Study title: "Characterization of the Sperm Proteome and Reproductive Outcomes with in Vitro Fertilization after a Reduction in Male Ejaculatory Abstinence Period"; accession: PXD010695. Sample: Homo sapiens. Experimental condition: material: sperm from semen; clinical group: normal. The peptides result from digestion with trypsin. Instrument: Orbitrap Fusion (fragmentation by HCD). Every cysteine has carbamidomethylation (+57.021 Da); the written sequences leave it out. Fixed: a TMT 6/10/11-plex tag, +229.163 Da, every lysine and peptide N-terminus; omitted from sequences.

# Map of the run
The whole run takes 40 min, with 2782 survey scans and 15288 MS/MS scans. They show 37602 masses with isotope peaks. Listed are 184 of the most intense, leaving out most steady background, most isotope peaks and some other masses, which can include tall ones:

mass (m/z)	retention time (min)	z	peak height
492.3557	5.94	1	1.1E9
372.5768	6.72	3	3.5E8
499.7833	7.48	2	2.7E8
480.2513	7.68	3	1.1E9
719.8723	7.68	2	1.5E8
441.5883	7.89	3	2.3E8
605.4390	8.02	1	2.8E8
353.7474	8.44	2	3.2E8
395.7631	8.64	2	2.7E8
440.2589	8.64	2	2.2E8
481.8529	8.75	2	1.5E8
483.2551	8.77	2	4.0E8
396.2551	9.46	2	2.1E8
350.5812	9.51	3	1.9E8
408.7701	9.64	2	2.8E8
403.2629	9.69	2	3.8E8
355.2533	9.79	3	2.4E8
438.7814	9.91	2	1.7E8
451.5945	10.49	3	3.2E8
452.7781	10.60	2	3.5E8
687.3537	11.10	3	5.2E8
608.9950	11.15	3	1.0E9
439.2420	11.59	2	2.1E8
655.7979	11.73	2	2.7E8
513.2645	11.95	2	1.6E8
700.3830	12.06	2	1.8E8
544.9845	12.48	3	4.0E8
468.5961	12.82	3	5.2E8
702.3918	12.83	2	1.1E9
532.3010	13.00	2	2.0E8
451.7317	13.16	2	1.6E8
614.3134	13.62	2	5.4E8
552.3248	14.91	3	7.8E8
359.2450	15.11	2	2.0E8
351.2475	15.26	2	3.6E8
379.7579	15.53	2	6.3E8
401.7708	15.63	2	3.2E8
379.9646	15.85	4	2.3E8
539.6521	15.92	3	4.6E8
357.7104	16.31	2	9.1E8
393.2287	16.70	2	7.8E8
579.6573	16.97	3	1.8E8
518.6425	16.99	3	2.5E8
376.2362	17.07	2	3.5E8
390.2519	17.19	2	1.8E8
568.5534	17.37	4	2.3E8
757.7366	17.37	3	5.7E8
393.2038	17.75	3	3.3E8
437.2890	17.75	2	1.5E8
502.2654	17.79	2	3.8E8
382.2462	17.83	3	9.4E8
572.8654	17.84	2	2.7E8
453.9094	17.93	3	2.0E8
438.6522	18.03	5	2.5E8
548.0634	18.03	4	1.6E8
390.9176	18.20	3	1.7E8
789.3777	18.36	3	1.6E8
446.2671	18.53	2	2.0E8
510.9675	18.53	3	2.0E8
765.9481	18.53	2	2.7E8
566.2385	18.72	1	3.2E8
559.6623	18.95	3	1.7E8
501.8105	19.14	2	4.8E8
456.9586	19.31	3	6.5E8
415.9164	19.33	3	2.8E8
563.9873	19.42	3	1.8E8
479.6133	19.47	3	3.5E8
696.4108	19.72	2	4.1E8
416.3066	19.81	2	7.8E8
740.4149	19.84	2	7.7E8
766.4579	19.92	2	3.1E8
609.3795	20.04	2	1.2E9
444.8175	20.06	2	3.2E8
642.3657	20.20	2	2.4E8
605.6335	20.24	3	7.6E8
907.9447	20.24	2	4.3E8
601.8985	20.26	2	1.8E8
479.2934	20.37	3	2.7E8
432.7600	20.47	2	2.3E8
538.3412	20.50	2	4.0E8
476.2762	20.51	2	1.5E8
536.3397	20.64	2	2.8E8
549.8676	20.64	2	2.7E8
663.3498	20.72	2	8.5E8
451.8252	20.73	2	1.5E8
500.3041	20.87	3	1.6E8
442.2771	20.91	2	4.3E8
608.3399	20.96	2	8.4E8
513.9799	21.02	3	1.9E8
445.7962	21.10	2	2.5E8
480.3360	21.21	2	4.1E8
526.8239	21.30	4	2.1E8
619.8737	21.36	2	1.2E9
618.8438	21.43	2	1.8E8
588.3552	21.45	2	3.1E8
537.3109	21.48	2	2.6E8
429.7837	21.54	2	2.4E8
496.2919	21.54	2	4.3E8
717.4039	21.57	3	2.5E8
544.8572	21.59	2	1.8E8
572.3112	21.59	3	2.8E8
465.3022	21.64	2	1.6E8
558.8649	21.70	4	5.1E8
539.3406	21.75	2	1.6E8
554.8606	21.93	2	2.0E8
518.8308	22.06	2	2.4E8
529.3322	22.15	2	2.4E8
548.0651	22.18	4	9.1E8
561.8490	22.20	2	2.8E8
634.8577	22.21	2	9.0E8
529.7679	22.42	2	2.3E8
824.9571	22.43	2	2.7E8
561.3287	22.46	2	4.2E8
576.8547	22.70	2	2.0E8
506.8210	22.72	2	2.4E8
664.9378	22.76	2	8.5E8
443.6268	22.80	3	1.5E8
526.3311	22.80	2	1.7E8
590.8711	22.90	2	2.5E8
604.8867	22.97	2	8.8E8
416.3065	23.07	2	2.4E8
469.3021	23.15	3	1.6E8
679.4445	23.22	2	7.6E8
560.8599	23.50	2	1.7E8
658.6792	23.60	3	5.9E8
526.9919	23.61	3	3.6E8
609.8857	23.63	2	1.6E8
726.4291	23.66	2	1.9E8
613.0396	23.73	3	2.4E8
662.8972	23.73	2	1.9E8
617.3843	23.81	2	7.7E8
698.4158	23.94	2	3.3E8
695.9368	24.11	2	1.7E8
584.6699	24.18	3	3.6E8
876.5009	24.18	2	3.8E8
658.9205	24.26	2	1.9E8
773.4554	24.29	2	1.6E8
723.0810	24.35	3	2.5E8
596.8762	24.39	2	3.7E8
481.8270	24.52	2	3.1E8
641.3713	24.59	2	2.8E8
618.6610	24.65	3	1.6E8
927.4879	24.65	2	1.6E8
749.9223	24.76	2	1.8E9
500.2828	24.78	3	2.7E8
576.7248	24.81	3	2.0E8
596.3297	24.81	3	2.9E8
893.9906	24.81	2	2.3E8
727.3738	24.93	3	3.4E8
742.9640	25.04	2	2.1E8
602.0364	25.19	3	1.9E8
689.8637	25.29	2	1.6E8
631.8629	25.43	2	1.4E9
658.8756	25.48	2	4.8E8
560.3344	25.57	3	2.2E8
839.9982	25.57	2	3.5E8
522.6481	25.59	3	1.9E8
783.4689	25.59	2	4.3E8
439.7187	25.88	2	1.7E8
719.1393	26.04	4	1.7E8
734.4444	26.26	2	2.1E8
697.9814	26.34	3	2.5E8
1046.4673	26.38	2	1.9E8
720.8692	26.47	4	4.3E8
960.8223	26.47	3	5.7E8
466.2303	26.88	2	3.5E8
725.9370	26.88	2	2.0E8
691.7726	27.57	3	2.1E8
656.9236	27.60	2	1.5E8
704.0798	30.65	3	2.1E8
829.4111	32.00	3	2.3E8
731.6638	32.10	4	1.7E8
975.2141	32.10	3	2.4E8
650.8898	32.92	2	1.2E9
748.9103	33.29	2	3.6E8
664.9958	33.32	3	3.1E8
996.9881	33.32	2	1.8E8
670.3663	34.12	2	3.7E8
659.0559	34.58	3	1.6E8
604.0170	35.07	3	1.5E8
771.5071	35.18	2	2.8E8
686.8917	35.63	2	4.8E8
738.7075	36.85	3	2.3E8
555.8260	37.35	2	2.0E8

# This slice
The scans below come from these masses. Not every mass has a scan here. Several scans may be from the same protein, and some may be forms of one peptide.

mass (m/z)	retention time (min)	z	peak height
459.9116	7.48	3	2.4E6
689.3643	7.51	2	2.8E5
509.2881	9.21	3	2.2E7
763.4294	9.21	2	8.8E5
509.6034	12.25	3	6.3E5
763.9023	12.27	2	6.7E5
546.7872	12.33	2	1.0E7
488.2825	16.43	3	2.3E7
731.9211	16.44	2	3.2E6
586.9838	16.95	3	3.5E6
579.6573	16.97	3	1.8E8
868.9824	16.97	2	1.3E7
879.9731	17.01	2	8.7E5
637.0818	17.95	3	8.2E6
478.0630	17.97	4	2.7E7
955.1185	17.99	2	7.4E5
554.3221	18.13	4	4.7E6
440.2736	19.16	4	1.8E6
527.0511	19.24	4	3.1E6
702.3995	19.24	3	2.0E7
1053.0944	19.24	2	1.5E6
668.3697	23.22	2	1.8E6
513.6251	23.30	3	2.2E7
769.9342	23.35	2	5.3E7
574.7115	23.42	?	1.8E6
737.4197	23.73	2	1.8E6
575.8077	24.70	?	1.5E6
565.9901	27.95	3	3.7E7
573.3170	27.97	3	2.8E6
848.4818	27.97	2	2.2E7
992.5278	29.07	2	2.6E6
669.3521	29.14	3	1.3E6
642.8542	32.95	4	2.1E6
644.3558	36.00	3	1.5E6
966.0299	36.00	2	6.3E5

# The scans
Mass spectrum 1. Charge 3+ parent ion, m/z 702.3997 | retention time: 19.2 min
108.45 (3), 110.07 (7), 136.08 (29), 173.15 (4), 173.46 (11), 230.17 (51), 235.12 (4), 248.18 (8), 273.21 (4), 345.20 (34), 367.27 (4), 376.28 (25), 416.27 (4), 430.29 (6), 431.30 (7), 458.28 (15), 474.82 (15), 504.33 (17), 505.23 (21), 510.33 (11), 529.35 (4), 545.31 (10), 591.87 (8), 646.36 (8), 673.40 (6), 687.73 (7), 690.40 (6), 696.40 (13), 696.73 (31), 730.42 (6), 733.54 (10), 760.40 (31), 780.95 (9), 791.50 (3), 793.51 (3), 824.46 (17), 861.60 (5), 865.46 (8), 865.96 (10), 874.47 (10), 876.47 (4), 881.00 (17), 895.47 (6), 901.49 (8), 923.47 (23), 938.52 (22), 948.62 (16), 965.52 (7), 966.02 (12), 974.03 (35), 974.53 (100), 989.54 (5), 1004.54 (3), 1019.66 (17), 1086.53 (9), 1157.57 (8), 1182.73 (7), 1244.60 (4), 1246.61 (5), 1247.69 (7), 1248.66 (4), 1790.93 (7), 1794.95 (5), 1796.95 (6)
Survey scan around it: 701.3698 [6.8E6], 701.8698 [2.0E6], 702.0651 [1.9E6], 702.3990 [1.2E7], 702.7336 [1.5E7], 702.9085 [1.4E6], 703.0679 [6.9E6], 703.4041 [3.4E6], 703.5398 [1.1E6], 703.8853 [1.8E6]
Assignment: DISTNYYASQKK
How sure: 0.99
Protein: Endoplasmin (HSP90B1, P14625)
Fragment assignments:
| m/z | ion |
|---|---|
| 230.17 | intact tag |
| 345.20 | b1 |
| 696.73 | prec-NH3+++ |
| 760.40 | b5 |
| 136.08 | immonium Y |
| 376.28 | y1 |
| 923.47 | b6 |
| 881.00 | y11++ |
| 824.46 | y10++ |
| 1019.66 | y5 |
| 948.62 | y4 |
| 474.82 | y4++ |
| 458.28 | b2 |
| 696.40 | prec-H2O+++ |
| 510.33 | y5++ |
| 733.54 | y2 |
| 865.96 | b11++ isotope |
| 545.31 | b3 |
| 1086.53 | b7 |
| 780.95 | y9++ |
| 646.36 | b4 |
| 591.87 | y6++ |
| 865.46 | b11++ |
| 1157.57 | b8 |
| 1182.73 | y6 |
| 431.30 | y3++ |
| 430.29 | a2 |
| 673.40 | y7++ |
| 730.42 | y8++ |
| 895.47 | a6 |
| 861.60 | y3 |
| 367.27 | y2++ |
| 1244.60 | b9 |
Likely also present: SVLGEADQK, 2+, precursor 702.91. Ions: b2 416.27, y2 504.33, b3 529.35, y6 876.47, b7 901.49, y7 989.54

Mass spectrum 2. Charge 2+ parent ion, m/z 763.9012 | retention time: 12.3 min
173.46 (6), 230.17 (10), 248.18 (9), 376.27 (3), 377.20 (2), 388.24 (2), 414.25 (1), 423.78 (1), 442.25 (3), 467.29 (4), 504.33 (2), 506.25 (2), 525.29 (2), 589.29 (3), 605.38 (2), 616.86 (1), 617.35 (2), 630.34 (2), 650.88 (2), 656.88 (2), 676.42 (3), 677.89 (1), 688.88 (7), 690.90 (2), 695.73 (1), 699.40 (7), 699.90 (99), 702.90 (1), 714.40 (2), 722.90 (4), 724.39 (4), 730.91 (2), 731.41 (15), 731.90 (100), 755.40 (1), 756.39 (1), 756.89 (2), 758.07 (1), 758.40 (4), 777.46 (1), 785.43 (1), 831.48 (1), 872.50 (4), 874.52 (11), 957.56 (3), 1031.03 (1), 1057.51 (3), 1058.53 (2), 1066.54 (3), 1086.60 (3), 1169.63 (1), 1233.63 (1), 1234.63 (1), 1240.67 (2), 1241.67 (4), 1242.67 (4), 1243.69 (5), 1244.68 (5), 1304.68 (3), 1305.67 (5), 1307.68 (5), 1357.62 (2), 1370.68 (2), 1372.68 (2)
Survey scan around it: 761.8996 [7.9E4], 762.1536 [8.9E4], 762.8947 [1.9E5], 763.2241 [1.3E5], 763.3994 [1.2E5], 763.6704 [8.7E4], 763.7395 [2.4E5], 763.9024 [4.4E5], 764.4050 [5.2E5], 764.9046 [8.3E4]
Assignment: M[+15.9949]EM[+15.9949]PTATQK
How sure: 0.90
Protein: Ropporin-1-like protein (ROPN1L, Q96C74)
Fragment assignments:
| m/z | ion |
|---|---|
| 731.90 | prec-CH4SO++ |
| 874.52 | y6 |
| 230.17 | intact tag |
| 376.27 | y1 |
| 676.42 | y4 |
| 957.56 | y7-CH4SO |
| 589.29 | b3-CH4SO |
| 442.25 | b2-CH4SO |
| 1086.60 | y8-CH4SO |
| 506.25 | b2 |
| 504.33 | y2 |
| 605.38 | y3 |
| 377.20 | b1 |
| 777.46 | y5 |

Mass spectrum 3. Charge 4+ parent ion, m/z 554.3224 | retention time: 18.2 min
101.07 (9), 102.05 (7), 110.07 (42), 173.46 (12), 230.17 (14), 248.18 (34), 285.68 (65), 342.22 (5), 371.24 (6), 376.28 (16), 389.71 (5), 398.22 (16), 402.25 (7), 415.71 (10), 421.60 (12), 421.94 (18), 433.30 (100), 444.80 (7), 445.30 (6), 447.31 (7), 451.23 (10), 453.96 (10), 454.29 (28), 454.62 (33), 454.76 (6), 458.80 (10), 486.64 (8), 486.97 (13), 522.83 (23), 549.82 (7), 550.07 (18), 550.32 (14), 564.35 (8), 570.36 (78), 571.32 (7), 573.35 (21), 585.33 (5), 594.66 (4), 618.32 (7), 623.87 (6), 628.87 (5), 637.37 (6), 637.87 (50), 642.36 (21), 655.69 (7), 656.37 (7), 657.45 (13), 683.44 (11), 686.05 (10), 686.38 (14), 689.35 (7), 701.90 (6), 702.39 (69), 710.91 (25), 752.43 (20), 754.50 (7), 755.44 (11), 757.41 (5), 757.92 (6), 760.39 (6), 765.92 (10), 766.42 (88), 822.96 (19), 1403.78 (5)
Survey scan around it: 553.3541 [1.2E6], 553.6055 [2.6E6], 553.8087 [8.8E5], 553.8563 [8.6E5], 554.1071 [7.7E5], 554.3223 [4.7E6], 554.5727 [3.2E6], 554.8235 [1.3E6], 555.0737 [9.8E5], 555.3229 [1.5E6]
Assignment: none found

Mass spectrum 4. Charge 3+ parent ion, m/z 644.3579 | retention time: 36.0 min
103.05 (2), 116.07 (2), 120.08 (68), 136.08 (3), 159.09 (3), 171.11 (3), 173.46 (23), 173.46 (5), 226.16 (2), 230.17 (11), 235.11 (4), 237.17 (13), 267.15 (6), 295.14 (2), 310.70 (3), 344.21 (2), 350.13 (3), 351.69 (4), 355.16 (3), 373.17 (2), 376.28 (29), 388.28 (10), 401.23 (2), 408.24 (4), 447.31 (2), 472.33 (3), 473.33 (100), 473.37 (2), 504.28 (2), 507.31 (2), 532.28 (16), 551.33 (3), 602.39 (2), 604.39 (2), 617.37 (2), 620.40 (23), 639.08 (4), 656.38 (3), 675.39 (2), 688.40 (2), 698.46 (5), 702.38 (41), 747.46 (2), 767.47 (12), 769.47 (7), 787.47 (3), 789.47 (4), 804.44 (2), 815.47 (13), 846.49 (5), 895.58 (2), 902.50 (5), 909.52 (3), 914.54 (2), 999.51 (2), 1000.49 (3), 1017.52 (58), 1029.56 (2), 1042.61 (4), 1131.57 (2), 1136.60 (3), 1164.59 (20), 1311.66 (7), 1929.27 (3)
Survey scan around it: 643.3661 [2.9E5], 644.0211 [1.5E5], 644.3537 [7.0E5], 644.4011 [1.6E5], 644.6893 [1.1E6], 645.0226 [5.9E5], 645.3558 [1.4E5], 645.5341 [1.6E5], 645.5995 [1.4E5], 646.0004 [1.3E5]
Assignment: NGMIGLSDFFFPK
How sure: 0.99
Protein: Ropporin-1-like protein (ROPN1L, Q96C74)
Fragment assignments:
| m/z | ion |
|---|---|
| 473.33 | y2 |
| 120.08 | immonium F |
| 1017.52 | b8 |
| 702.38 | b5 |
| 376.28 | y1 |
| 620.40 | y3 |
| 1164.59 | b9 |
| 532.28 | b3 |
| 815.47 | b6 |
| 237.17 | y2++ |
| 767.47 | y4 |
| 230.17 | intact tag |
| 1311.66 | b10 |
| 267.15 | int(FF-CO) |
| 902.50 | b7 |
| 310.70 | y3++ |
| 1000.49 | b8-NH3 |
| 787.47 | a6 |
| 171.11 | int(IG) |
| 1136.60 | a9 |
| 350.13 | int(SDF) |
| 914.54 | y5 |
| 401.23 | b2 |
| 344.21 | b1 |
| 504.28 | a3 |
| 999.51 | b8-H2O |
| 295.14 | int(FF) |
| 1029.56 | y6 |
| 373.17 | int(GLSD) |
| 602.39 | y3-H2O |

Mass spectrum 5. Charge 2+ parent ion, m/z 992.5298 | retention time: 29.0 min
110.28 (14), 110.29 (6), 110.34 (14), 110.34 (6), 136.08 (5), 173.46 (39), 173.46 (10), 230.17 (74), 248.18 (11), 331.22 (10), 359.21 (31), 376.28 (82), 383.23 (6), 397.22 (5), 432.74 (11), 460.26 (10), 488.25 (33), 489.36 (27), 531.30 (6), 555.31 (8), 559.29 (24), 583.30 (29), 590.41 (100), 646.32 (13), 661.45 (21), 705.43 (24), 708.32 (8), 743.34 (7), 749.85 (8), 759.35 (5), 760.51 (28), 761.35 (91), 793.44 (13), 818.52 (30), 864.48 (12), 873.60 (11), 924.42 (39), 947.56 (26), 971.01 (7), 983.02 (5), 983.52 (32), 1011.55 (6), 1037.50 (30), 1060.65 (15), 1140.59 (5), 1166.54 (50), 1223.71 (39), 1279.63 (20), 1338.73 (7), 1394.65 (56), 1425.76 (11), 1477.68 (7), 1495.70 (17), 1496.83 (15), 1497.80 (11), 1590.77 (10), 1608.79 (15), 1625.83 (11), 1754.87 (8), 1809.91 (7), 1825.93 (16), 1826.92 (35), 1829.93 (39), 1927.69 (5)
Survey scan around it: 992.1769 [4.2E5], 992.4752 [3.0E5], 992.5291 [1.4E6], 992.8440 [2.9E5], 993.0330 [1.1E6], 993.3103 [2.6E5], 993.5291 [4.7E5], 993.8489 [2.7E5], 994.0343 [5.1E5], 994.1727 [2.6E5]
Assignment: EEASDYLELDTIK
How sure: 0.99
Protein: Endoplasmin (HSP90B1, P14625)
Fragment assignments:
| m/z | ion |
|---|---|
| 590.41 | y3 |
| 761.35 | b5 |
| 376.28 | y1 |
| 230.17 | intact tag |
| 1394.65 | b10 |
| 1166.54 | b8 |
| 1223.71 | y8 |
| 924.42 | b6 |
| 488.25 | b2 |
| 983.52 | prec-H2O++ |
| 359.21 | b1 |
| 1037.50 | b7 |
| 818.52 | y5 |
| 489.36 | y2 |
| 947.56 | y6 |
| 559.29 | b3 |
| 705.43 | y4 |
| 1279.63 | b9 |
| 1495.70 | b11 |
| 1608.79 | b12 |
| 1060.65 | y7 |
| 646.32 | b4 |
| 1425.76 | y10 |
| 1625.83 | y12 |
| 331.22 | a1 |
| 460.26 | a2 |
| 1590.77 | b12-H2O |
| 1477.68 | b11-H2O |
| 1338.73 | y9 |
| 743.34 | b5-H2O |
| 531.30 | a3 |
| 136.08 | immonium Y |
Likely also present: ESHPLAFECDTLDNNEIVATIK, 3+, precursor 992.18. Ions: b3 583.30, y4 661.45, y5 760.51, b5 793.44, b6 864.48, y6 873.60, b7 1011.55, b8 1140.59

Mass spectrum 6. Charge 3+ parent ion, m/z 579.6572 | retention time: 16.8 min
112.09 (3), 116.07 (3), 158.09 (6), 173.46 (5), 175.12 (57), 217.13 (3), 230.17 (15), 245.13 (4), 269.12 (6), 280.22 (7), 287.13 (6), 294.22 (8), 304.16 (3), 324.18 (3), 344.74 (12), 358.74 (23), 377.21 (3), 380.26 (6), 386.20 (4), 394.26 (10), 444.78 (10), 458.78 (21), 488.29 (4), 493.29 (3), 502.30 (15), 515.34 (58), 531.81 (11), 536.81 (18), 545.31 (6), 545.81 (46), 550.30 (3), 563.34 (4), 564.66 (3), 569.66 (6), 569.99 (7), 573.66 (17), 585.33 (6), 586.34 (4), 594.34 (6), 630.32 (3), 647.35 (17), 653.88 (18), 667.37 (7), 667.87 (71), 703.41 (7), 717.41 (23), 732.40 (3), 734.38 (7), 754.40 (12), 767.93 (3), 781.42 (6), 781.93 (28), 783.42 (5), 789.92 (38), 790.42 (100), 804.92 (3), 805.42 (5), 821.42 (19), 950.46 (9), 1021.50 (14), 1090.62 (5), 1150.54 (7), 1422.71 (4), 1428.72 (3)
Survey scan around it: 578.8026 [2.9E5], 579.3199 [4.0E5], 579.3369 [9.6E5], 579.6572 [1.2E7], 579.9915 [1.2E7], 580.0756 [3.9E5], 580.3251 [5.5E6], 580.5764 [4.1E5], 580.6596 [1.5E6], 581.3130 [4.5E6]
Assignment: KEAESSPFVER
How sure: 0.99
Protein: Endoplasmin (HSP90B1, P14625)
Fragment assignments:
| m/z | ion |
|---|---|
| 667.87 | b8++ |
| 175.12 | y1 |
| 545.81 | b6++ |
| 781.93 | b10++ |
| 717.41 | b9++ |
| 358.74 | b2++ |
| 458.78 | b4++ |
| 821.42 | y7 |
| 536.81 | b6-H2O++ |
| 647.35 | y5 |
| 573.66 | prec-H2O+++ |
| 230.17 | intact tag |
| 502.30 | b5++ |
| 1021.50 | y9 |
| 394.26 | b3++ |
| 950.46 | y8 |
| 294.22 | b1++ |
| 734.38 | y6 |
| 1150.54 | y10 |
| 585.33 | b7-H2O++ |
| 594.34 | b7++ |
| 158.09 | y1-NH3 |
| 287.13 | y2-NH3 |
| 1090.62 | b6 |
| 386.20 | y3-NH3 |
| 245.13 | int(PF) |
| 493.29 | b5-H2O++ |
| 550.30 | y4 |
| 630.32 | y5-NH3 |
| 112.09 | immonium R-NH3 |
| 324.18 | y5++ |
| 304.16 | y2 |
| 217.13 | int(PF-CO) |

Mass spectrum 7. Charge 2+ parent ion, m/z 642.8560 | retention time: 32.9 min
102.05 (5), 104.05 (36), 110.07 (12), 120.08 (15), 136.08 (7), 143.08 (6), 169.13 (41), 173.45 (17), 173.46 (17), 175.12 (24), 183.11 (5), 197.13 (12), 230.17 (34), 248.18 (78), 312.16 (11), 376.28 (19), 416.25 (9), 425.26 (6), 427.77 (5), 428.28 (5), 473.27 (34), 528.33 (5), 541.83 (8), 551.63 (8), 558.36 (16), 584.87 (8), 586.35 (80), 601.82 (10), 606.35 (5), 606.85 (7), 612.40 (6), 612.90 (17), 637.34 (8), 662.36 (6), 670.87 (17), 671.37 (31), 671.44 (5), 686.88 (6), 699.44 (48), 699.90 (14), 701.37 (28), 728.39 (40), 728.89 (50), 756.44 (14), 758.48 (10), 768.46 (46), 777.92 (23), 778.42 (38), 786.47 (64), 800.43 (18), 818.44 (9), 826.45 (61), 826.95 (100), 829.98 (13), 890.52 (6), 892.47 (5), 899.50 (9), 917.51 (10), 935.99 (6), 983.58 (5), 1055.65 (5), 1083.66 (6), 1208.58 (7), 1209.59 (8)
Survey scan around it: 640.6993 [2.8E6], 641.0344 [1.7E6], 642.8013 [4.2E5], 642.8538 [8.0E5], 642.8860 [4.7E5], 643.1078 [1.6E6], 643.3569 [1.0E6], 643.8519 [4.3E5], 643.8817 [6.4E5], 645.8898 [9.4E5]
Assignment: no confident match

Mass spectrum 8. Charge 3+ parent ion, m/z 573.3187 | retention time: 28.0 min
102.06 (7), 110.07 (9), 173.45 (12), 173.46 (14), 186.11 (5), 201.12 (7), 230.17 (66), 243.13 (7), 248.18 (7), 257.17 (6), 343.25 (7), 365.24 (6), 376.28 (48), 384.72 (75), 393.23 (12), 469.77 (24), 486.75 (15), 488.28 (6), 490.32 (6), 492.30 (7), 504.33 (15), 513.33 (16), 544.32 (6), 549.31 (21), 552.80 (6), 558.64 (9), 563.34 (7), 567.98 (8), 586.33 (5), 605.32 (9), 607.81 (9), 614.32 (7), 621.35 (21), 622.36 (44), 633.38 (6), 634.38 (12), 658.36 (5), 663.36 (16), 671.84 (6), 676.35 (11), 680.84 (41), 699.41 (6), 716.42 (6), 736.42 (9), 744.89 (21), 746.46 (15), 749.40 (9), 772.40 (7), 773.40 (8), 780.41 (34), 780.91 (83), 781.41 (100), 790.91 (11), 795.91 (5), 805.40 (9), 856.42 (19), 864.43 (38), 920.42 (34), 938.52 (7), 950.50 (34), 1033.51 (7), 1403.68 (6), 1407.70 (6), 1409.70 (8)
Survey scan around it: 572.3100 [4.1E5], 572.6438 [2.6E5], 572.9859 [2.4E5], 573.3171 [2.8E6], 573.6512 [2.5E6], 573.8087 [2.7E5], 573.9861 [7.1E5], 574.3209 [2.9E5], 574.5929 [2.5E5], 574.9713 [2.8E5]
Assignment: YVELTDLEQK, carrying a sodium ion in place of a proton (+21.982 Da) at an undetermined site
How sure: 0.90
Protein: Ropporin-1-like protein (ROPN1L, Q96C74)
Fragment assignments:
| m/z | ion |
|---|---|
| 230.17 | intact tag |
| 376.28 | y1 |
| 621.35 | b3 |
| 549.31 | y7++ |
| 663.36 | y9++ |
| 504.33 | y2 |
| 746.46 | y4 |
| 393.23 | b1 |
| 605.32 | y8-NH3++ |
| 492.30 | b2 |
| 102.06 | immonium E |
| 716.42 | b4-H2O |
| 633.38 | y3 |
| 365.24 | a1 |

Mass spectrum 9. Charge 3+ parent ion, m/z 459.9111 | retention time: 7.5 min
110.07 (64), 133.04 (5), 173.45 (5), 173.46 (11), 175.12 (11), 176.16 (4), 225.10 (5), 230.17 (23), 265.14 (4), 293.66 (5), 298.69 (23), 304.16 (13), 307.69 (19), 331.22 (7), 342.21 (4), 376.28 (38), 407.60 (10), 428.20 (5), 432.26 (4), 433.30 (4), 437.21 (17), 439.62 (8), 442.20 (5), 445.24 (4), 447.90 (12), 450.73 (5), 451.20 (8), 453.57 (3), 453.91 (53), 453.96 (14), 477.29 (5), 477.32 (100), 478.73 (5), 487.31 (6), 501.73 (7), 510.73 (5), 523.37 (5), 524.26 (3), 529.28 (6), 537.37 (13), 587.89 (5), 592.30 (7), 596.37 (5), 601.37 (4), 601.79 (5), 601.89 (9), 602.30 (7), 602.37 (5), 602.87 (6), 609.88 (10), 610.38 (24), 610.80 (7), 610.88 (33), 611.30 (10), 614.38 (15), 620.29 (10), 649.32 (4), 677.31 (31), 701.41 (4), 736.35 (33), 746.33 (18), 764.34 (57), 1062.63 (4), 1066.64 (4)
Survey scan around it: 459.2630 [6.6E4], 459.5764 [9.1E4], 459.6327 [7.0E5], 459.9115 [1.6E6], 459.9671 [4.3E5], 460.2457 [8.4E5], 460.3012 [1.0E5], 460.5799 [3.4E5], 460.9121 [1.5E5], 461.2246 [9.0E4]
Assignment: TECGSHTK
How sure: 0.99
Protein: Inactive serine protease 54 (PRSS54, Q6PEW0)
Fragment assignments:
| m/z | ion |
|---|---|
| 477.32 | y2 |
| 110.07 | immonium H |
| 764.34 | b5 |
| 453.91 | prec-H2O+++ |
| 376.28 | y1 |
| 736.35 | a5 |
| 677.31 | b4 |
| 230.17 | intact tag |
| 298.69 | y3-H2O++ |
| 307.69 | y3++ |
| 746.33 | b5-H2O |
| 614.38 | y3 |
| 620.29 | b3 |
| 451.20 | b6++ |
| 501.73 | b7++ |
| 331.22 | b1 |
| 592.30 | a3 |
| 596.37 | y3-H2O |
| 133.04 | immonium C(cam) |
| 450.73 | y6-H2O++ |
| 442.20 | b6-H2O++ |
| 225.10 | int(SH) |
| 342.21 | y4-H2O++ |
| 432.26 | a2 |
| 701.41 | y4 |
| 649.32 | a4 |
| 524.26 | y7++ |

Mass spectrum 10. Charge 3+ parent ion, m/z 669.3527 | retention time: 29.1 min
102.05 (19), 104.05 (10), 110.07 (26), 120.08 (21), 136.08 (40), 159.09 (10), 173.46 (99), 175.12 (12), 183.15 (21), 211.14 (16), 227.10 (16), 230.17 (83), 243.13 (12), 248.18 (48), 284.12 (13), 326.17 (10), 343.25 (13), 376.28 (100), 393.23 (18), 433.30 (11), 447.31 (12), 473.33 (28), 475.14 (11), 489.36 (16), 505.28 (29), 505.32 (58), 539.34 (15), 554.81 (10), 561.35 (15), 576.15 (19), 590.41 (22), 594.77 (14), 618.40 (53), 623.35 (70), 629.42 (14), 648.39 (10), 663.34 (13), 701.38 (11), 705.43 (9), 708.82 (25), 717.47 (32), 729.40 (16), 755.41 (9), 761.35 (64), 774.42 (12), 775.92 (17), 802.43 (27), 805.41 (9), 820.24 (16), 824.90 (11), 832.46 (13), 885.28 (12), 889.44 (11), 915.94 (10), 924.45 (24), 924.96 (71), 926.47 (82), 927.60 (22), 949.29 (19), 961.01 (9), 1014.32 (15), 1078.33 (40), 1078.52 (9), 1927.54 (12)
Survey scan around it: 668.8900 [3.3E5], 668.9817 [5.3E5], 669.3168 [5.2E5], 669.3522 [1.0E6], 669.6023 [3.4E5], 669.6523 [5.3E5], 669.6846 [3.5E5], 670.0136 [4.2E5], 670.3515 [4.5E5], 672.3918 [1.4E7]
Assignment: EEASDYLELDTIK plus a sodium ion in place of a proton (+21.982 Da), site not determined
How sure: 0.40
Protein: Endoplasmin (HSP90B1, P14625), if the peptide is right
Fragment assignments:
| m/z | ion |
|---|---|
| 376.28 | y1 |
| 230.17 | intact tag |
| 623.35 | y8++ |
| 761.35 | b5 |
| 136.08 | immonium Y |
| 590.41 | y3 |
| 102.05 | immonium E |
| 489.36 | y2 |
| 663.34 | prec-H2O+++ |
| 705.43 | y4 |

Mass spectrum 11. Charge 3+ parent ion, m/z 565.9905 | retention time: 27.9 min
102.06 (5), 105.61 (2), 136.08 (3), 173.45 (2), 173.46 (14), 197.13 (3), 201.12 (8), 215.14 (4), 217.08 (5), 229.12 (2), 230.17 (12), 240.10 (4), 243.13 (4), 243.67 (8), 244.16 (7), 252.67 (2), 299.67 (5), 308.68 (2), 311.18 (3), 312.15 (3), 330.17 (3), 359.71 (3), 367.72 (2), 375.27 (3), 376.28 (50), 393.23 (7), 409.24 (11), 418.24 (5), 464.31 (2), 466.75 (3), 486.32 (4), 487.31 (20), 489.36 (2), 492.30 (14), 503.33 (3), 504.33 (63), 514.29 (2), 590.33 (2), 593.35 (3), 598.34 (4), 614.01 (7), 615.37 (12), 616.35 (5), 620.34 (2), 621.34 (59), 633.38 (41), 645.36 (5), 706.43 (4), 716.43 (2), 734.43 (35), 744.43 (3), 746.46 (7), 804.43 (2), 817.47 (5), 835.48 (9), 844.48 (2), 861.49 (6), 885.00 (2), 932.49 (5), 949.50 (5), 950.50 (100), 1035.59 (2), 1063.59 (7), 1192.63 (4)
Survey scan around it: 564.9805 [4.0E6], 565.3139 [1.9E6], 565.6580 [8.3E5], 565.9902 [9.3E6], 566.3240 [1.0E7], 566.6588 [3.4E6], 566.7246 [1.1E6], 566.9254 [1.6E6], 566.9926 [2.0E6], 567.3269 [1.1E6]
Against scan 8, the neutral mass is about 21.98 Da lighter. Recurring here: scan 8's b1, b2, b3, y1, y2, y3 and y4.
Assignment: YVELTDLEQK
How sure: 0.99
Protein: Ropporin-1-like protein (ROPN1L, Q96C74)
Fragment assignments:
| m/z | ion |
|---|---|
| 950.50 | b6 |
| 504.33 | y2 |
| 621.34 | b3 |
| 376.28 | y1 |
| 633.38 | y3 |
| 734.43 | b4 |
| 487.31 | y2-NH3 |
| 492.30 | b2 |
| 615.37 | y3-H2O |
| 230.17 | intact tag |
| 835.48 | b5 |
| 201.12 | int(VE-CO) |
| 393.23 | b1 |
| 746.46 | y4 |
| 1063.59 | b7 |
| 244.16 | y2-NH3++ |
| 861.49 | y5 |
| 616.35 | y3-NH3 |
| 217.08 | int(TD) |
| 817.47 | b5-H2O |
| 102.06 | immonium E |
| 932.49 | b6-H2O |
| 215.14 | int(LT) |
| 243.13 | int(EL) |
| 486.32 | y2-H2O |
| 706.43 | a4 |
| 1192.63 | b8 |
| 593.35 | a3 |
| 136.08 | immonium Y |
| 312.15 | int(LTD-H2O) |
| 330.17 | int(LTD) |
| 197.13 | int(LT-H2O) |
| 229.12 | int(VE) |
| 464.31 | a2 |
| 252.67 | y2++ |
| 308.68 | y3-NH3++ |
| 1035.59 | a7 |

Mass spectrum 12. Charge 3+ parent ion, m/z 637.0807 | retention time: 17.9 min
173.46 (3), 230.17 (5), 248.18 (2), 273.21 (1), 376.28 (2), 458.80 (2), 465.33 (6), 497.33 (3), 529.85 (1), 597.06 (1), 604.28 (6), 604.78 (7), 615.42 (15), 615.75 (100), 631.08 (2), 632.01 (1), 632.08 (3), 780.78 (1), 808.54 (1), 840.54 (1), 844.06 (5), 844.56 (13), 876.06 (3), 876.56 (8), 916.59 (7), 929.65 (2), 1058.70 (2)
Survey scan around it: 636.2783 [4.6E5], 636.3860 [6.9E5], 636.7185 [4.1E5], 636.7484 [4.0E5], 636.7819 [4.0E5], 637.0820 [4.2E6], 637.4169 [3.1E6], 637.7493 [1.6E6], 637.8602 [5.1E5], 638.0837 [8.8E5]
Assignment: KTLDM[+15.9949]IKK
How sure: 0.90
Protein: Endoplasmin (HSP90B1, P14625) (or a close relative)
Fragment assignments:
| m/z | ion |
|---|---|
| 615.75 | prec-CH4SO+++ |
| 916.59 | b4 |
| 465.33 | y4-CH4SO++ |
| 230.17 | intact tag |
| 497.33 | y4++ |
| 458.80 | b4++ |
| 376.28 | y1 |
| 929.65 | y4-CH4SO |
| 631.08 | prec-H2O+++ |

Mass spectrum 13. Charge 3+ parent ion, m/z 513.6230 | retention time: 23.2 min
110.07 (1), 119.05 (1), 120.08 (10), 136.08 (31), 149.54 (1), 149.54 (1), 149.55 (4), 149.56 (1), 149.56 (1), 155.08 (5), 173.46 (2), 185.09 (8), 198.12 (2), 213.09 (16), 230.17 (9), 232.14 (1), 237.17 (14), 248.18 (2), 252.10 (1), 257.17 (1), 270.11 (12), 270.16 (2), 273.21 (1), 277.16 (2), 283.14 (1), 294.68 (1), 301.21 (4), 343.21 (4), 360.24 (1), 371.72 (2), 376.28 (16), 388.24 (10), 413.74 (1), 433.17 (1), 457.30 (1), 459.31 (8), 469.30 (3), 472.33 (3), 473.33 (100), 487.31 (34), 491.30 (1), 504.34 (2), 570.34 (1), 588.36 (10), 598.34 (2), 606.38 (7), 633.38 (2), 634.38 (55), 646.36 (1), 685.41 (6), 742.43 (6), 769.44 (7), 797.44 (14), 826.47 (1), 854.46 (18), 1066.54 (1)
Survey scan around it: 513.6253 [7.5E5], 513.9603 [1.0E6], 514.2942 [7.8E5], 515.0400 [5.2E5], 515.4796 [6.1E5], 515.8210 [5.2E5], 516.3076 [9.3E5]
Assignment: ASVFYGPDPK
How sure: 0.99
Protein: Inactive serine protease 54 (PRSS54, Q6PEW0)
Fragment assignments:
| m/z | ion |
|---|---|
| 473.33 | y2 |
| 634.38 | b4 |
| 487.31 | b3 |
| 136.08 | immonium Y |
| 854.46 | b6 |
| 213.09 | int(PD) |
| 376.28 | y1 |
| 797.44 | b5 |
| 237.17 | y2++ |
| 270.11 | int(GPD) |
| 388.24 | b2 |
| 120.08 | immonium F |
| 588.36 | y3 |
| 230.17 | intact tag |
| 185.09 | int(PD-CO) |
| 459.31 | a3 |
| 606.38 | a4 |
| 769.44 | a5 |
| 742.43 | y5 |
| 685.41 | y4 |
| 155.08 | int(GP) |
| 343.21 | y4++ |
| 301.21 | b1 |
| 469.30 | b3-H2O |
| 371.72 | y5++ |
| 294.68 | y3++ |
| 273.21 | a1 |
| 1066.54 | b8 |
| 433.17 | int(YGPD) |
| 826.47 | a6 |
| 360.24 | a2 |
| 570.34 | y3-H2O |

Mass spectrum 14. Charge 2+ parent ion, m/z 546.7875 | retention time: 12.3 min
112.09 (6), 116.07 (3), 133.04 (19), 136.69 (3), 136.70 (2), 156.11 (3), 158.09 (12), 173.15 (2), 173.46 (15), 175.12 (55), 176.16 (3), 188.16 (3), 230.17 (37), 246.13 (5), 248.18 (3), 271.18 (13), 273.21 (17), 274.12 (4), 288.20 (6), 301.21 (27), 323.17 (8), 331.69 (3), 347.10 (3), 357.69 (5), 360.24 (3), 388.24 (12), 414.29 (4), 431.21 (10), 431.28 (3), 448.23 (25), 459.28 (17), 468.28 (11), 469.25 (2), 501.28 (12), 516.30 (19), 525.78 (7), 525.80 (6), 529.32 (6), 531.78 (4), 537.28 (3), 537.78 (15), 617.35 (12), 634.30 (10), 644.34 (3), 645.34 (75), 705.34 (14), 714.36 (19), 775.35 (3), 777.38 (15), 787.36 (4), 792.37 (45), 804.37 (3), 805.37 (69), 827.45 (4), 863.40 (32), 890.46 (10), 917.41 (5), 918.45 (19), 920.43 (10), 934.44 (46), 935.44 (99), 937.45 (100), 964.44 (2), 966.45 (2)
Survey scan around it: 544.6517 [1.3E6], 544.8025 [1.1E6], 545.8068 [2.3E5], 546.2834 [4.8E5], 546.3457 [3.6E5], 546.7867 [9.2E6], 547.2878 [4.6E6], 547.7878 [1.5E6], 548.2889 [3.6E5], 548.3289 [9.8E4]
Assignment: ASAGECLR
How sure: 0.99
Protein: SRSF protein kinase 2 (SRPK2, P78362)
Fragment assignments:
| m/z | ion |
|---|---|
| 645.34 | b5 |
| 805.37 | b6 |
| 175.12 | y1 |
| 792.37 | y7 |
| 230.17 | intact tag |
| 301.21 | b1 |
| 448.23 | y3 |
| 133.04 | immonium C(cam) |
| 516.30 | b4 |
| 918.45 | b7 |
| 459.28 | b3 |
| 273.21 | a1 |
| 777.38 | a6 |
| 537.78 | prec-H2O++ |
| 705.34 | y6 |
| 271.18 | y2-NH3 |
| 617.35 | a5 |
| 158.09 | y1-NH3 |
| 388.24 | b2 |
| 431.21 | y3-NH3 |
| 890.46 | a7 |
| 634.30 | y5 |
| 288.20 | y2 |
| 112.09 | immonium R-NH3 |
| 246.13 | int(CL-CO) |
| 787.36 | b6-H2O |
| 274.12 | int(CL) |
| 431.28 | a3 |
| 775.35 | y7-NH3 |
| 360.24 | a2 |
| 347.10 | int(GEC) |

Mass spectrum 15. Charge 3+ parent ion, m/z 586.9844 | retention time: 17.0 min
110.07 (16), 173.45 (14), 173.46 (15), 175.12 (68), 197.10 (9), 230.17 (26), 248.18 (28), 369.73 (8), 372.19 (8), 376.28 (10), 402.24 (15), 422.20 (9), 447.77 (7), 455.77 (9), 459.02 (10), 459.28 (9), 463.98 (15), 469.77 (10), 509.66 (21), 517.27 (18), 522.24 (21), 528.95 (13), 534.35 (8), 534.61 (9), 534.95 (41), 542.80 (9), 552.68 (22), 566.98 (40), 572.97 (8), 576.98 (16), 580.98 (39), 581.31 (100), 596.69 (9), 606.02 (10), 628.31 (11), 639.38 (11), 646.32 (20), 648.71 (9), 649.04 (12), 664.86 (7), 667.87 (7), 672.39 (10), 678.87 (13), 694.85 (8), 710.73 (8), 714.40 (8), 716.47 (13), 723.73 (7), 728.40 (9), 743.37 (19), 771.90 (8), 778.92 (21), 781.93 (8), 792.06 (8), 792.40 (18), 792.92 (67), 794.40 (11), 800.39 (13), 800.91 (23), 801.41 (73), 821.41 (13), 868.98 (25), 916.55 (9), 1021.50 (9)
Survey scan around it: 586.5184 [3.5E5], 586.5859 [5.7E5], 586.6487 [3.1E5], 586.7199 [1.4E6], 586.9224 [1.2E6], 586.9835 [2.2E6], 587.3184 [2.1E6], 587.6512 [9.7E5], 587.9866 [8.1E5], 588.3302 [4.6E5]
Against scan 6, the neutral mass is about 21.98 Da heavier. Recurring here: that scan's y1 and y7. Shifted by that mass, divided by the ion's charge: scan 6's b4++ to 469.77, b8++ to 678.87, b9++ to 728.40, b10++ to 792.92.
Assignment: KEAESSPFVER plus a sodium ion in place of a proton (+21.982 Da), site not determined
How sure: 0.90
Protein: Endoplasmin (HSP90B1, P14625)
Fragment assignments:
| m/z | ion |
|---|---|
| 581.31 | prec-NH3+++ |
| 175.12 | y1 |
| 792.92 | b10++ |
| 580.98 | prec-H2O+++ |
| 230.17 | intact tag |
| 522.24 | y9++ |
| 678.87 | b8++ |
| 716.47 | b2 |
| 821.41 | y7 |
| 469.77 | b4++ |
| 728.40 | b9++ |

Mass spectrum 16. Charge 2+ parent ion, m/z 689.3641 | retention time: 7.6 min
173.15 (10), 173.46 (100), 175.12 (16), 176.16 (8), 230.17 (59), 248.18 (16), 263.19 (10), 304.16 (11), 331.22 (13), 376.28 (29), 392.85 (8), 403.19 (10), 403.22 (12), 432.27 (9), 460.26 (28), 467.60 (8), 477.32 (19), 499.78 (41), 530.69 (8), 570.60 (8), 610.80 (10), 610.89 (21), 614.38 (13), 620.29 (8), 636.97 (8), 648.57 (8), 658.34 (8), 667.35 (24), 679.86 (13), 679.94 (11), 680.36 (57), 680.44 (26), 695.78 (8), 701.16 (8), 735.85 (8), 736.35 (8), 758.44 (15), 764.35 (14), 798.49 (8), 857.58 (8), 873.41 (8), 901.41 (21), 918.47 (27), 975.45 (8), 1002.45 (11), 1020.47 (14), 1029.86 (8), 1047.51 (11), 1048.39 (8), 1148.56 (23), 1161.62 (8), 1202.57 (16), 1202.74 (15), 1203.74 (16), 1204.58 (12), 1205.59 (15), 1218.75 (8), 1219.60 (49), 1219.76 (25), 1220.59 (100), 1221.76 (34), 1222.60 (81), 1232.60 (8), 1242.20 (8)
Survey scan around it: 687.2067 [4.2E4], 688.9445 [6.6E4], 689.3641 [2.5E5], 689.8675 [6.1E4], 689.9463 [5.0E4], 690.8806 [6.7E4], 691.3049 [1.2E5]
Same neutral mass as scan 9, in a different charge state and at about the same time. Recurring here: that scan's b1, b3, b5, y1, y2 and y3.
Assignment: TECGSHTK
How sure: 0.99
Protein: Inactive serine protease 54 (PRSS54, Q6PEW0)
Fragment assignments:
| m/z | ion |
|---|---|
| 230.17 | intact tag |
| 680.36 | prec-H2O++ |
| 376.28 | y1 |
| 460.26 | b2 |
| 918.47 | y6 |
| 901.41 | b6 |
| 477.32 | y2 |
| 758.44 | y5 |
| 764.35 | b5 |
| 331.22 | b1 |
| 614.38 | y3 |
| 1002.45 | b7 |
| 1047.51 | y7 |
| 432.27 | a2 |
| 736.35 | a5 |
| 873.41 | a6 |
| 620.29 | b3 |

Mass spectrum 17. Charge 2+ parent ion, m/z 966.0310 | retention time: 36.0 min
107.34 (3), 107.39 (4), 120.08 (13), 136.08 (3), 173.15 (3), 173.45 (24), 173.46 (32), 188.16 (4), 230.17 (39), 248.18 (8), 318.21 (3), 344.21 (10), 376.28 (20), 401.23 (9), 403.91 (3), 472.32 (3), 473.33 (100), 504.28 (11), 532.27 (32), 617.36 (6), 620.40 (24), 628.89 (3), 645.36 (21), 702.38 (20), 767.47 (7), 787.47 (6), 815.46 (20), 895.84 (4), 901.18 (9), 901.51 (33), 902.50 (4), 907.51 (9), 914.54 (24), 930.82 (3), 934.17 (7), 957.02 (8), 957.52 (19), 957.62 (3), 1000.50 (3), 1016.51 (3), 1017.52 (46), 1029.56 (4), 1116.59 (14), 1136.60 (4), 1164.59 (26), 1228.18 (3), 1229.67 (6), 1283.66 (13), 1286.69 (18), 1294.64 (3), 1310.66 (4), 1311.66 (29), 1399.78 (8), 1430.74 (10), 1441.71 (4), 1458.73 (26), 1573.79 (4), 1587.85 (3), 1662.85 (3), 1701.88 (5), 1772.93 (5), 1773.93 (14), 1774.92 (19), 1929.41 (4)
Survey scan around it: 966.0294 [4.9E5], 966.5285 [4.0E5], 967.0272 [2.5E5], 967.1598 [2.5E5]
The same neutral mass as scan 4, at another charge and at about the same time. Recurring here: that scan's b9, b10, y1, y2, y3, y4, y5 and y6.
Assignment: NGMIGLSDFFFPK
How sure: 0.99
Protein: Ropporin-1-like protein (ROPN1L, Q96C74)
Fragment assignments:
| m/z | ion |
|---|---|
| 473.33 | y2 |
| 1017.52 | b8 |
| 230.17 | intact tag |
| 532.27 | b3 |
| 1311.66 | b10 |
| 1164.59 | b9 |
| 1458.73 | b11 |
| 620.40 | y3 |
| 914.54 | y5 |
| 645.36 | b4 |
| 815.46 | b6 |
| 376.28 | y1 |
| 702.38 | b5 |
| 957.52 | prec-NH3++ |
| 1286.69 | y9 |
| 1116.59 | y7 |
| 120.08 | immonium F |
| 1283.66 | a10 |
| 504.28 | a3 |
| 344.21 | b1 |
| 1430.74 | a11 |
| 401.23 | b2 |
| 957.02 | prec-H2O++ |
| 1399.78 | y10 |
| 767.47 | y4 |
| 787.47 | a6 |
| 617.36 | a4 |
| 1229.67 | y8 |
| 1136.60 | a9 |
| 902.50 | b7 |
| 1029.56 | y6 |
| 1441.71 | b11-NH3 |
| 1587.85 | y12 |
| 1000.50 | b8-NH3 |
| 1294.64 | b10-NH3 |

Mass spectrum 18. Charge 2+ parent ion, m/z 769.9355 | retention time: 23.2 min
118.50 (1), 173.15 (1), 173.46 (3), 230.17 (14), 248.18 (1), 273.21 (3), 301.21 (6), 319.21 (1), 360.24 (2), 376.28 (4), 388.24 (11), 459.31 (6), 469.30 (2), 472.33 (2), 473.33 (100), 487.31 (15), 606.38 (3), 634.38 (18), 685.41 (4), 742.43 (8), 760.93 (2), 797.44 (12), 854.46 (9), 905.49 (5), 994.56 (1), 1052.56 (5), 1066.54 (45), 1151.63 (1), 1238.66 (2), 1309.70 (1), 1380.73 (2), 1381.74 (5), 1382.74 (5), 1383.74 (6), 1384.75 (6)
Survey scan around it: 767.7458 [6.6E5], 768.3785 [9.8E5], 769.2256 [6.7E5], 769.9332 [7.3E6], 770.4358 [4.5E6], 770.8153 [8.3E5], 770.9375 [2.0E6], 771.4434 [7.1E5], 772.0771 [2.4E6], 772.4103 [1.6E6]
The same neutral mass as scan 13, in a different charge state and at about the same time. The peaks in common include that scan's b4, b5, b6, b8, y1, y2, y4 and y5.
Assignment: ASVFYGPDPK
How sure: 0.99
Protein: Inactive serine protease 54 (PRSS54, Q6PEW0)
Fragment assignments:
| m/z | ion |
|---|---|
| 473.33 | y2 |
| 1066.54 | b8 |
| 634.38 | b4 |
| 487.31 | b3 |
| 230.17 | intact tag |
| 797.44 | b5 |
| 388.24 | b2 |
| 854.46 | b6 |
| 742.43 | y5 |
| 301.21 | b1 |
| 459.31 | a3 |
| 905.49 | y6 |
| 1052.56 | y7 |
| 376.28 | y1 |
| 685.41 | y4 |
| 606.38 | a4 |
| 273.21 | a1 |
| 1238.66 | y9 |
| 760.93 | prec-H2O++ |
| 469.30 | b3-H2O |
| 360.24 | a2 |
| 1151.63 | y8 |

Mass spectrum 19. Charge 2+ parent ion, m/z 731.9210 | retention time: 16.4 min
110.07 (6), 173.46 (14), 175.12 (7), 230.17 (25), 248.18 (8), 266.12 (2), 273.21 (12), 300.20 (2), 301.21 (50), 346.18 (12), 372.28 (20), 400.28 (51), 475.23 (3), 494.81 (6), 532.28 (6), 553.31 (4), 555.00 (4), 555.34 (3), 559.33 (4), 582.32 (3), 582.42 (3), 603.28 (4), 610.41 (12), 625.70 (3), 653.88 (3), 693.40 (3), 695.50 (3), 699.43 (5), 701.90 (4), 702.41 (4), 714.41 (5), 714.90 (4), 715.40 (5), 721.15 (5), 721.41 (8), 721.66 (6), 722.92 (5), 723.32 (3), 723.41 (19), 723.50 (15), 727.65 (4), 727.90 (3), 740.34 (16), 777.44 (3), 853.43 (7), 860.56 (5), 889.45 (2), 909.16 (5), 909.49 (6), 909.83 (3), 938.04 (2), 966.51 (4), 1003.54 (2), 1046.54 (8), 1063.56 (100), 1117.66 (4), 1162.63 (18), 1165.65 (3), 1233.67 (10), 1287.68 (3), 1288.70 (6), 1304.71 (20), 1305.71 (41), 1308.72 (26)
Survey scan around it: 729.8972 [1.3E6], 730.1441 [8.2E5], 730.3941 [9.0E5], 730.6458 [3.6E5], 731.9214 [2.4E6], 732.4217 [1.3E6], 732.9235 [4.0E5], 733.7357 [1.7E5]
Assignment: AVPLIHQEGNR
How sure: 0.99
Protein: AH receptor-interacting protein (AIP, O00170)
Fragment assignments:
| m/z | ion |
|---|---|
| 1063.56 | y9 |
| 400.28 | b2 |
| 301.21 | b1 |
| 230.17 | intact tag |
| 372.28 | a2 |
| 723.41 | prec-NH3++ |
| 1162.63 | y10 |
| 740.34 | y6 |
| 723.50 | b5 |
| 610.41 | b4 |
| 346.18 | y3 |
| 273.21 | a1 |
| 1046.54 | y9-NH3 |
| 853.43 | y7 |
| 175.12 | y1 |
| 532.28 | y9++ |
| 494.81 | b7++ |
| 110.07 | immonium H |
| 722.92 | prec-H2O++ |
| 860.56 | b6 |
| 1117.66 | b8 |
| 603.28 | y5 |
| 559.33 | b8++ |
| 966.51 | y8 |
| 723.32 | y6-NH3 |
| 582.42 | a4 |
| 695.50 | a5 |
| 475.23 | y4 |
| 266.12 | int(HQ) |

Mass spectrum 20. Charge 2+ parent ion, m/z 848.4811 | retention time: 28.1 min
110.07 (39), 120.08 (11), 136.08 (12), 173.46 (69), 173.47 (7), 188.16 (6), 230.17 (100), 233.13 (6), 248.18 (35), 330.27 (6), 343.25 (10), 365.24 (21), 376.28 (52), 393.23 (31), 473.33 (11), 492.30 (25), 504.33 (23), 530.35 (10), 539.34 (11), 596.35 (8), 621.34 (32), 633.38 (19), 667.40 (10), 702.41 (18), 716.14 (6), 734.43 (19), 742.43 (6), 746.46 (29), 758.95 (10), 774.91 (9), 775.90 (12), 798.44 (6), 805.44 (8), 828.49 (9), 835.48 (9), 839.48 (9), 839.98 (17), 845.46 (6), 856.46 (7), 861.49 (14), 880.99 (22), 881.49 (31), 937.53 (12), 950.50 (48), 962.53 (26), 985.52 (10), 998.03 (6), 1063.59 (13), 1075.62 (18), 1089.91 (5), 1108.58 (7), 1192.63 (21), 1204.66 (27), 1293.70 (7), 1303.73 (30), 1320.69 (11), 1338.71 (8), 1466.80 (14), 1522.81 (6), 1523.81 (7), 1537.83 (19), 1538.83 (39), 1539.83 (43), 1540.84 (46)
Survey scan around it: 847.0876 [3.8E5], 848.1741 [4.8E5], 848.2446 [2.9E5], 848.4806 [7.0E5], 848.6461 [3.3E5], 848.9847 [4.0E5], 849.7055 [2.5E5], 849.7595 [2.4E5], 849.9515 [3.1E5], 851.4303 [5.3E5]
The same neutral mass as scan 11, in a different charge state and at about the same time. Shared peaks include that scan's b6, b7, b8, y1, y2, y3, y4 and y5.
Assignment: YVELTDLEQK
How sure: 0.99
Protein: Ropporin-1-like protein (ROPN1L, Q96C74)
Fragment assignments:
| m/z | ion |
|---|---|
| 230.17 | intact tag |
| 376.28 | y1 |
| 950.50 | b6 |
| 621.34 | b3 |
| 393.23 | b1 |
| 1303.73 | y9 |
| 746.46 | y4 |
| 1204.66 | y8 |
| 962.53 | y6 |
| 492.30 | b2 |
| 504.33 | y2 |
| 1192.63 | b8 |
| 365.24 | a1 |
| 734.43 | b4 |
| 633.38 | y3 |
| 1075.62 | y7 |
| 839.98 | prec-H2O++ isotope |
| 861.49 | y5 |
| 1063.59 | b7 |
| 136.08 | immonium Y |
| 1320.69 | b9 |
| 839.48 | prec-H2O++ |
| 835.48 | b5 |

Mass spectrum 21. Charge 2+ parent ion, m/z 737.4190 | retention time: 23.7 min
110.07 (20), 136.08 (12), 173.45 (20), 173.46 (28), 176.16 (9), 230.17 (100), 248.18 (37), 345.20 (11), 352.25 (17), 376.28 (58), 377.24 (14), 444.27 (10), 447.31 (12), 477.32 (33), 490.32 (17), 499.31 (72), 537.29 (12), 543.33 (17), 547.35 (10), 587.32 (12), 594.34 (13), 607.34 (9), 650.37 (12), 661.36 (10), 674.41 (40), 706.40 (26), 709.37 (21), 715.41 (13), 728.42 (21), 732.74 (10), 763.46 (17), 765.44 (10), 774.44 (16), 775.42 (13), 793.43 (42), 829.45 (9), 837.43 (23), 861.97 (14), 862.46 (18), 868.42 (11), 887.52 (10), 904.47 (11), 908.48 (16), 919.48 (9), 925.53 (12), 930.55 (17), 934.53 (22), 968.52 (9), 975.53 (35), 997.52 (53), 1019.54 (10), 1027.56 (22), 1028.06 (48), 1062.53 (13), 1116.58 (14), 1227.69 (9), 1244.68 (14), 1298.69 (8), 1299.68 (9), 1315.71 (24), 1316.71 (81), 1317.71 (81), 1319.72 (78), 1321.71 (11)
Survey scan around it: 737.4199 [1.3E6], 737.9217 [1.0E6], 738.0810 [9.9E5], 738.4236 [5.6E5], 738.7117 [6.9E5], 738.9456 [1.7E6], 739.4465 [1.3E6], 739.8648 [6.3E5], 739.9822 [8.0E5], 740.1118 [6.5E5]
Assignment: SGYLLPDTK with a sodium ion in place of a proton (+21.982 Da) (unlocalised)
How sure: 0.40
Protein: Endoplasmin (HSP90B1, P14625), if the peptide is right
Fragment assignments:
| m/z | ion |
|---|---|
| 230.17 | intact tag |
| 376.28 | y1 |
| 997.52 | b7 |
| 477.32 | y2 |
| 728.42 | prec-H2O++ |
| 763.46 | b5 |
| 136.08 | immonium Y |
| 650.37 | b4 |
| 537.29 | b3 |

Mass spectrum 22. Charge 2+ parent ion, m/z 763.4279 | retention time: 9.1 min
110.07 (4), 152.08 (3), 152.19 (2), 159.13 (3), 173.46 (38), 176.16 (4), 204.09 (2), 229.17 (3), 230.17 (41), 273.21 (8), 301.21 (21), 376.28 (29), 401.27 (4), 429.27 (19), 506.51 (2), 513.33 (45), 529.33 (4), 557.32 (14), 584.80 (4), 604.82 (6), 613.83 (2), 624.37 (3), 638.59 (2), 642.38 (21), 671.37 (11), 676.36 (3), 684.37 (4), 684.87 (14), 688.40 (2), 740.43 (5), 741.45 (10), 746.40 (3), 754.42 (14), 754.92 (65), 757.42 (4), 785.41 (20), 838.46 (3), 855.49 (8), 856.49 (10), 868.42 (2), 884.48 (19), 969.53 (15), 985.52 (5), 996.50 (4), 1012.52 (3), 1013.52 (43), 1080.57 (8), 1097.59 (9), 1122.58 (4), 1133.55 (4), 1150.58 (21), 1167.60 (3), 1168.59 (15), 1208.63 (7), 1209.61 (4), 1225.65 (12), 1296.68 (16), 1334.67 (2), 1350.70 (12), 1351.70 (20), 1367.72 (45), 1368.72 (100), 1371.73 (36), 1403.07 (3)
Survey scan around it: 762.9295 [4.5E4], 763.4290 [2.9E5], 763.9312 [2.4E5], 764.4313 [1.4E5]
Assignment: AQQNNVEHK
How sure: 0.99
Protein: Small ribosomal subunit protein eS7 (RPS7, P62081)
Fragment assignments:
| m/z | ion |
|---|---|
| 754.92 | prec-NH3++ |
| 513.33 | y2 |
| 1013.52 | b7 |
| 230.17 | intact tag |
| 376.28 | y1 |
| 1150.58 | b8 |
| 301.21 | b1 |
| 642.38 | y3 |
| 785.41 | b5 |
| 884.48 | b6 |
| 429.27 | b2 |
| 969.53 | y6 |
| 557.32 | b3 |
| 754.42 | prec-H2O++ |
| 1225.65 | y8 |
| 671.37 | b4 |
| 856.49 | a6 |
| 741.45 | y4 |
| 1097.59 | y7 |
| 1080.57 | y7-NH3 |
| 273.21 | a1 |
| 855.49 | y5 |
| 1208.63 | y8-NH3 |
| 604.82 | y8-NH3++ |
| 985.52 | a7 |
| 1122.58 | a8 |
| 996.50 | b7-NH3 |
| 757.42 | a5 |
| 1133.55 | b8-NH3 |
| 529.33 | a3 |
| 401.27 | a2 |
| 110.07 | immonium H |
| 838.46 | y5-NH3 |
| 624.37 | y3-H2O |

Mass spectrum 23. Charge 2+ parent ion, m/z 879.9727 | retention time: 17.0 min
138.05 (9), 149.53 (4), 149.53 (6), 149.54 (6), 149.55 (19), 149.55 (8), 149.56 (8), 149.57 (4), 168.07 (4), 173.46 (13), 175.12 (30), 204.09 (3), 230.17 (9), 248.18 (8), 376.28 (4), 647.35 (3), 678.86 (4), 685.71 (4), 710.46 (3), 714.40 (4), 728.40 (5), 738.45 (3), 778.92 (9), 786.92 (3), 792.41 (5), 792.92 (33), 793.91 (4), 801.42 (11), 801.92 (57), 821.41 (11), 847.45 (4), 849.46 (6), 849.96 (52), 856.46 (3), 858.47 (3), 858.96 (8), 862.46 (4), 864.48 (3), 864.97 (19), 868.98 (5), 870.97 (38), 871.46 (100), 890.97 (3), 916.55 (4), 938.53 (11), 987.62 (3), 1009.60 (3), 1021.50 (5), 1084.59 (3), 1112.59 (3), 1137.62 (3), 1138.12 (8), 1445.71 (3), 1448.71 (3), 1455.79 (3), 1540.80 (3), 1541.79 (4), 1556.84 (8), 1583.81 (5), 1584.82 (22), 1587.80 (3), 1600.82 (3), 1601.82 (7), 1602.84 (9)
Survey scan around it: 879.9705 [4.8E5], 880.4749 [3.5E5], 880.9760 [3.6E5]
The same neutral mass as scan 15, in a different charge state and at about the same time. A modification may sit on another residue here, which would move the fragments between the two sites. The peaks in common include that scan's b8++, b9++, b10++, y1 and y7.
Assignment: KEAESSPFVER, carrying a sodium ion in place of a proton (+21.982 Da) at an undetermined site
How sure: 0.90
Protein: Endoplasmin (HSP90B1, P14625)
Fragment assignments:
| m/z | ion |
|---|---|
| 871.46 | prec-NH3++ |
| 870.97 | prec-H2O++ |
| 792.92 | b10++ |
| 175.12 | y1 |
| 1584.82 | b10 |
| 938.53 | b4 |
| 821.41 | y7 |
| 230.17 | intact tag |
| 1556.84 | a10 |
| 1021.50 | y9 |
| 728.40 | b9++ |
| 678.86 | b8++ |
| 738.45 | b2 |
| 1112.59 | b6 |
| 710.46 | a2 |
| 1455.79 | b9 |
| 647.35 | y5 |

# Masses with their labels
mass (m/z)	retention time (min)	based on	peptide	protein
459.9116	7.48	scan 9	TECGSHTK	PRSS54
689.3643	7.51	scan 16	TECGSHTK	PRSS54
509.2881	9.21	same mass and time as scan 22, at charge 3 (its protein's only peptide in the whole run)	AQQNNVEHK	RPS7 (rests on one peptide)
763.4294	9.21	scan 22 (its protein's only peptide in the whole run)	AQQNNVEHK	RPS7 (rests on one peptide)
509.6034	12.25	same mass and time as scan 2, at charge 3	M[+15.9949]EM[+15.9949]PTATQK	ROPN1L
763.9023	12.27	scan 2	M[+15.9949]EM[+15.9949]PTATQK	ROPN1L
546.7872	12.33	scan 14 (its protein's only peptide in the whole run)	ASAGECLR	SRPK2 (rests on one peptide)
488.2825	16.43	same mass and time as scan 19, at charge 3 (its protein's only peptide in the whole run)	AVPLIHQEGNR	AIP (rests on one peptide)
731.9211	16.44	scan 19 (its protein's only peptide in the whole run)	AVPLIHQEGNR	AIP (rests on one peptide)
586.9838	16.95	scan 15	KEAESSPFVER plus a sodium ion in place of a proton (+21.982 Da), site not determined	HSP90B1
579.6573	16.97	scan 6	KEAESSPFVER	HSP90B1
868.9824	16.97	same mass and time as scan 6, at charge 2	KEAESSPFVER	HSP90B1
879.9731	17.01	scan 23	KEAESSPFVER with a sodium ion in place of a proton (+21.982 Da) (unlocalised)	HSP90B1
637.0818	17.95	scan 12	KTLDM[+15.9949]IKK	HSP90B1 (or a close relative)
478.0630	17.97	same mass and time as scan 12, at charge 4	KTLDM[+15.9949]IKK	HSP90B1 (or a close relative)
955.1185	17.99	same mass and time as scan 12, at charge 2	KTLDM[+15.9949]IKK	HSP90B1 (or a close relative)
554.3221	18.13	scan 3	unlabelled	-
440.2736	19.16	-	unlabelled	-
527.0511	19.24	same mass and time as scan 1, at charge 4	DISTNYYASQKK	HSP90B1
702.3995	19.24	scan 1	DISTNYYASQKK	HSP90B1
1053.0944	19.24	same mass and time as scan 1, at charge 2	DISTNYYASQKK	HSP90B1
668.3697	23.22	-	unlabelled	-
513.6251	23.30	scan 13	ASVFYGPDPK	PRSS54
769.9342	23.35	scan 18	ASVFYGPDPK	PRSS54
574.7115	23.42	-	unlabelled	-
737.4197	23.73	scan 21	SGYLLPDTK and a sodium ion in place of a proton (+21.982 Da), position not fixed by the fragments (only a guess)	HSP90B1, if the peptide is right
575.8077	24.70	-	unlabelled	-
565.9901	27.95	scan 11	YVELTDLEQK	ROPN1L
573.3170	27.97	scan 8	YVELTDLEQK with a sodium ion in place of a proton (+21.982 Da) (unlocalised)	ROPN1L
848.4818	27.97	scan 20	YVELTDLEQK	ROPN1L
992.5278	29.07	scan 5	EEASDYLELDTIK	HSP90B1
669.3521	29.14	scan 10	EEASDYLELDTIK and a sodium ion in place of a proton (+21.982 Da), position not fixed by the fragments (only a guess)	HSP90B1, if the peptide is right
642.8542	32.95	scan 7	unlabelled	-
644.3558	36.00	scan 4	NGMIGLSDFFFPK	ROPN1L
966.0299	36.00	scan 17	NGMIGLSDFFFPK	ROPN1L

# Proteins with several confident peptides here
- Scans 1, 5, 6, 12, 15 and 23: 4 peptides of Endoplasmin (HSP90B1, P14625). These scans cover residues 253-265, 467-474, 547-557 and 672-683 of its 803 residues. 1 of the peptides could also come from a close relative. Scans 10 and 21 may belong here too.
- Scans 2, 4, 8, 11, 17 and 20: 3 peptides of Ropporin-1-like protein (ROPN1L, Q96C74). These scans cover residues 61-69, 91-100 and 203-215 of its 230 residues.
- Scans 9, 13, 16 and 18: 2 peptides of Inactive serine protease 54 (PRSS54, Q6PEW0). These scans cover residues 35-44 and 203-210 of its 395 residues.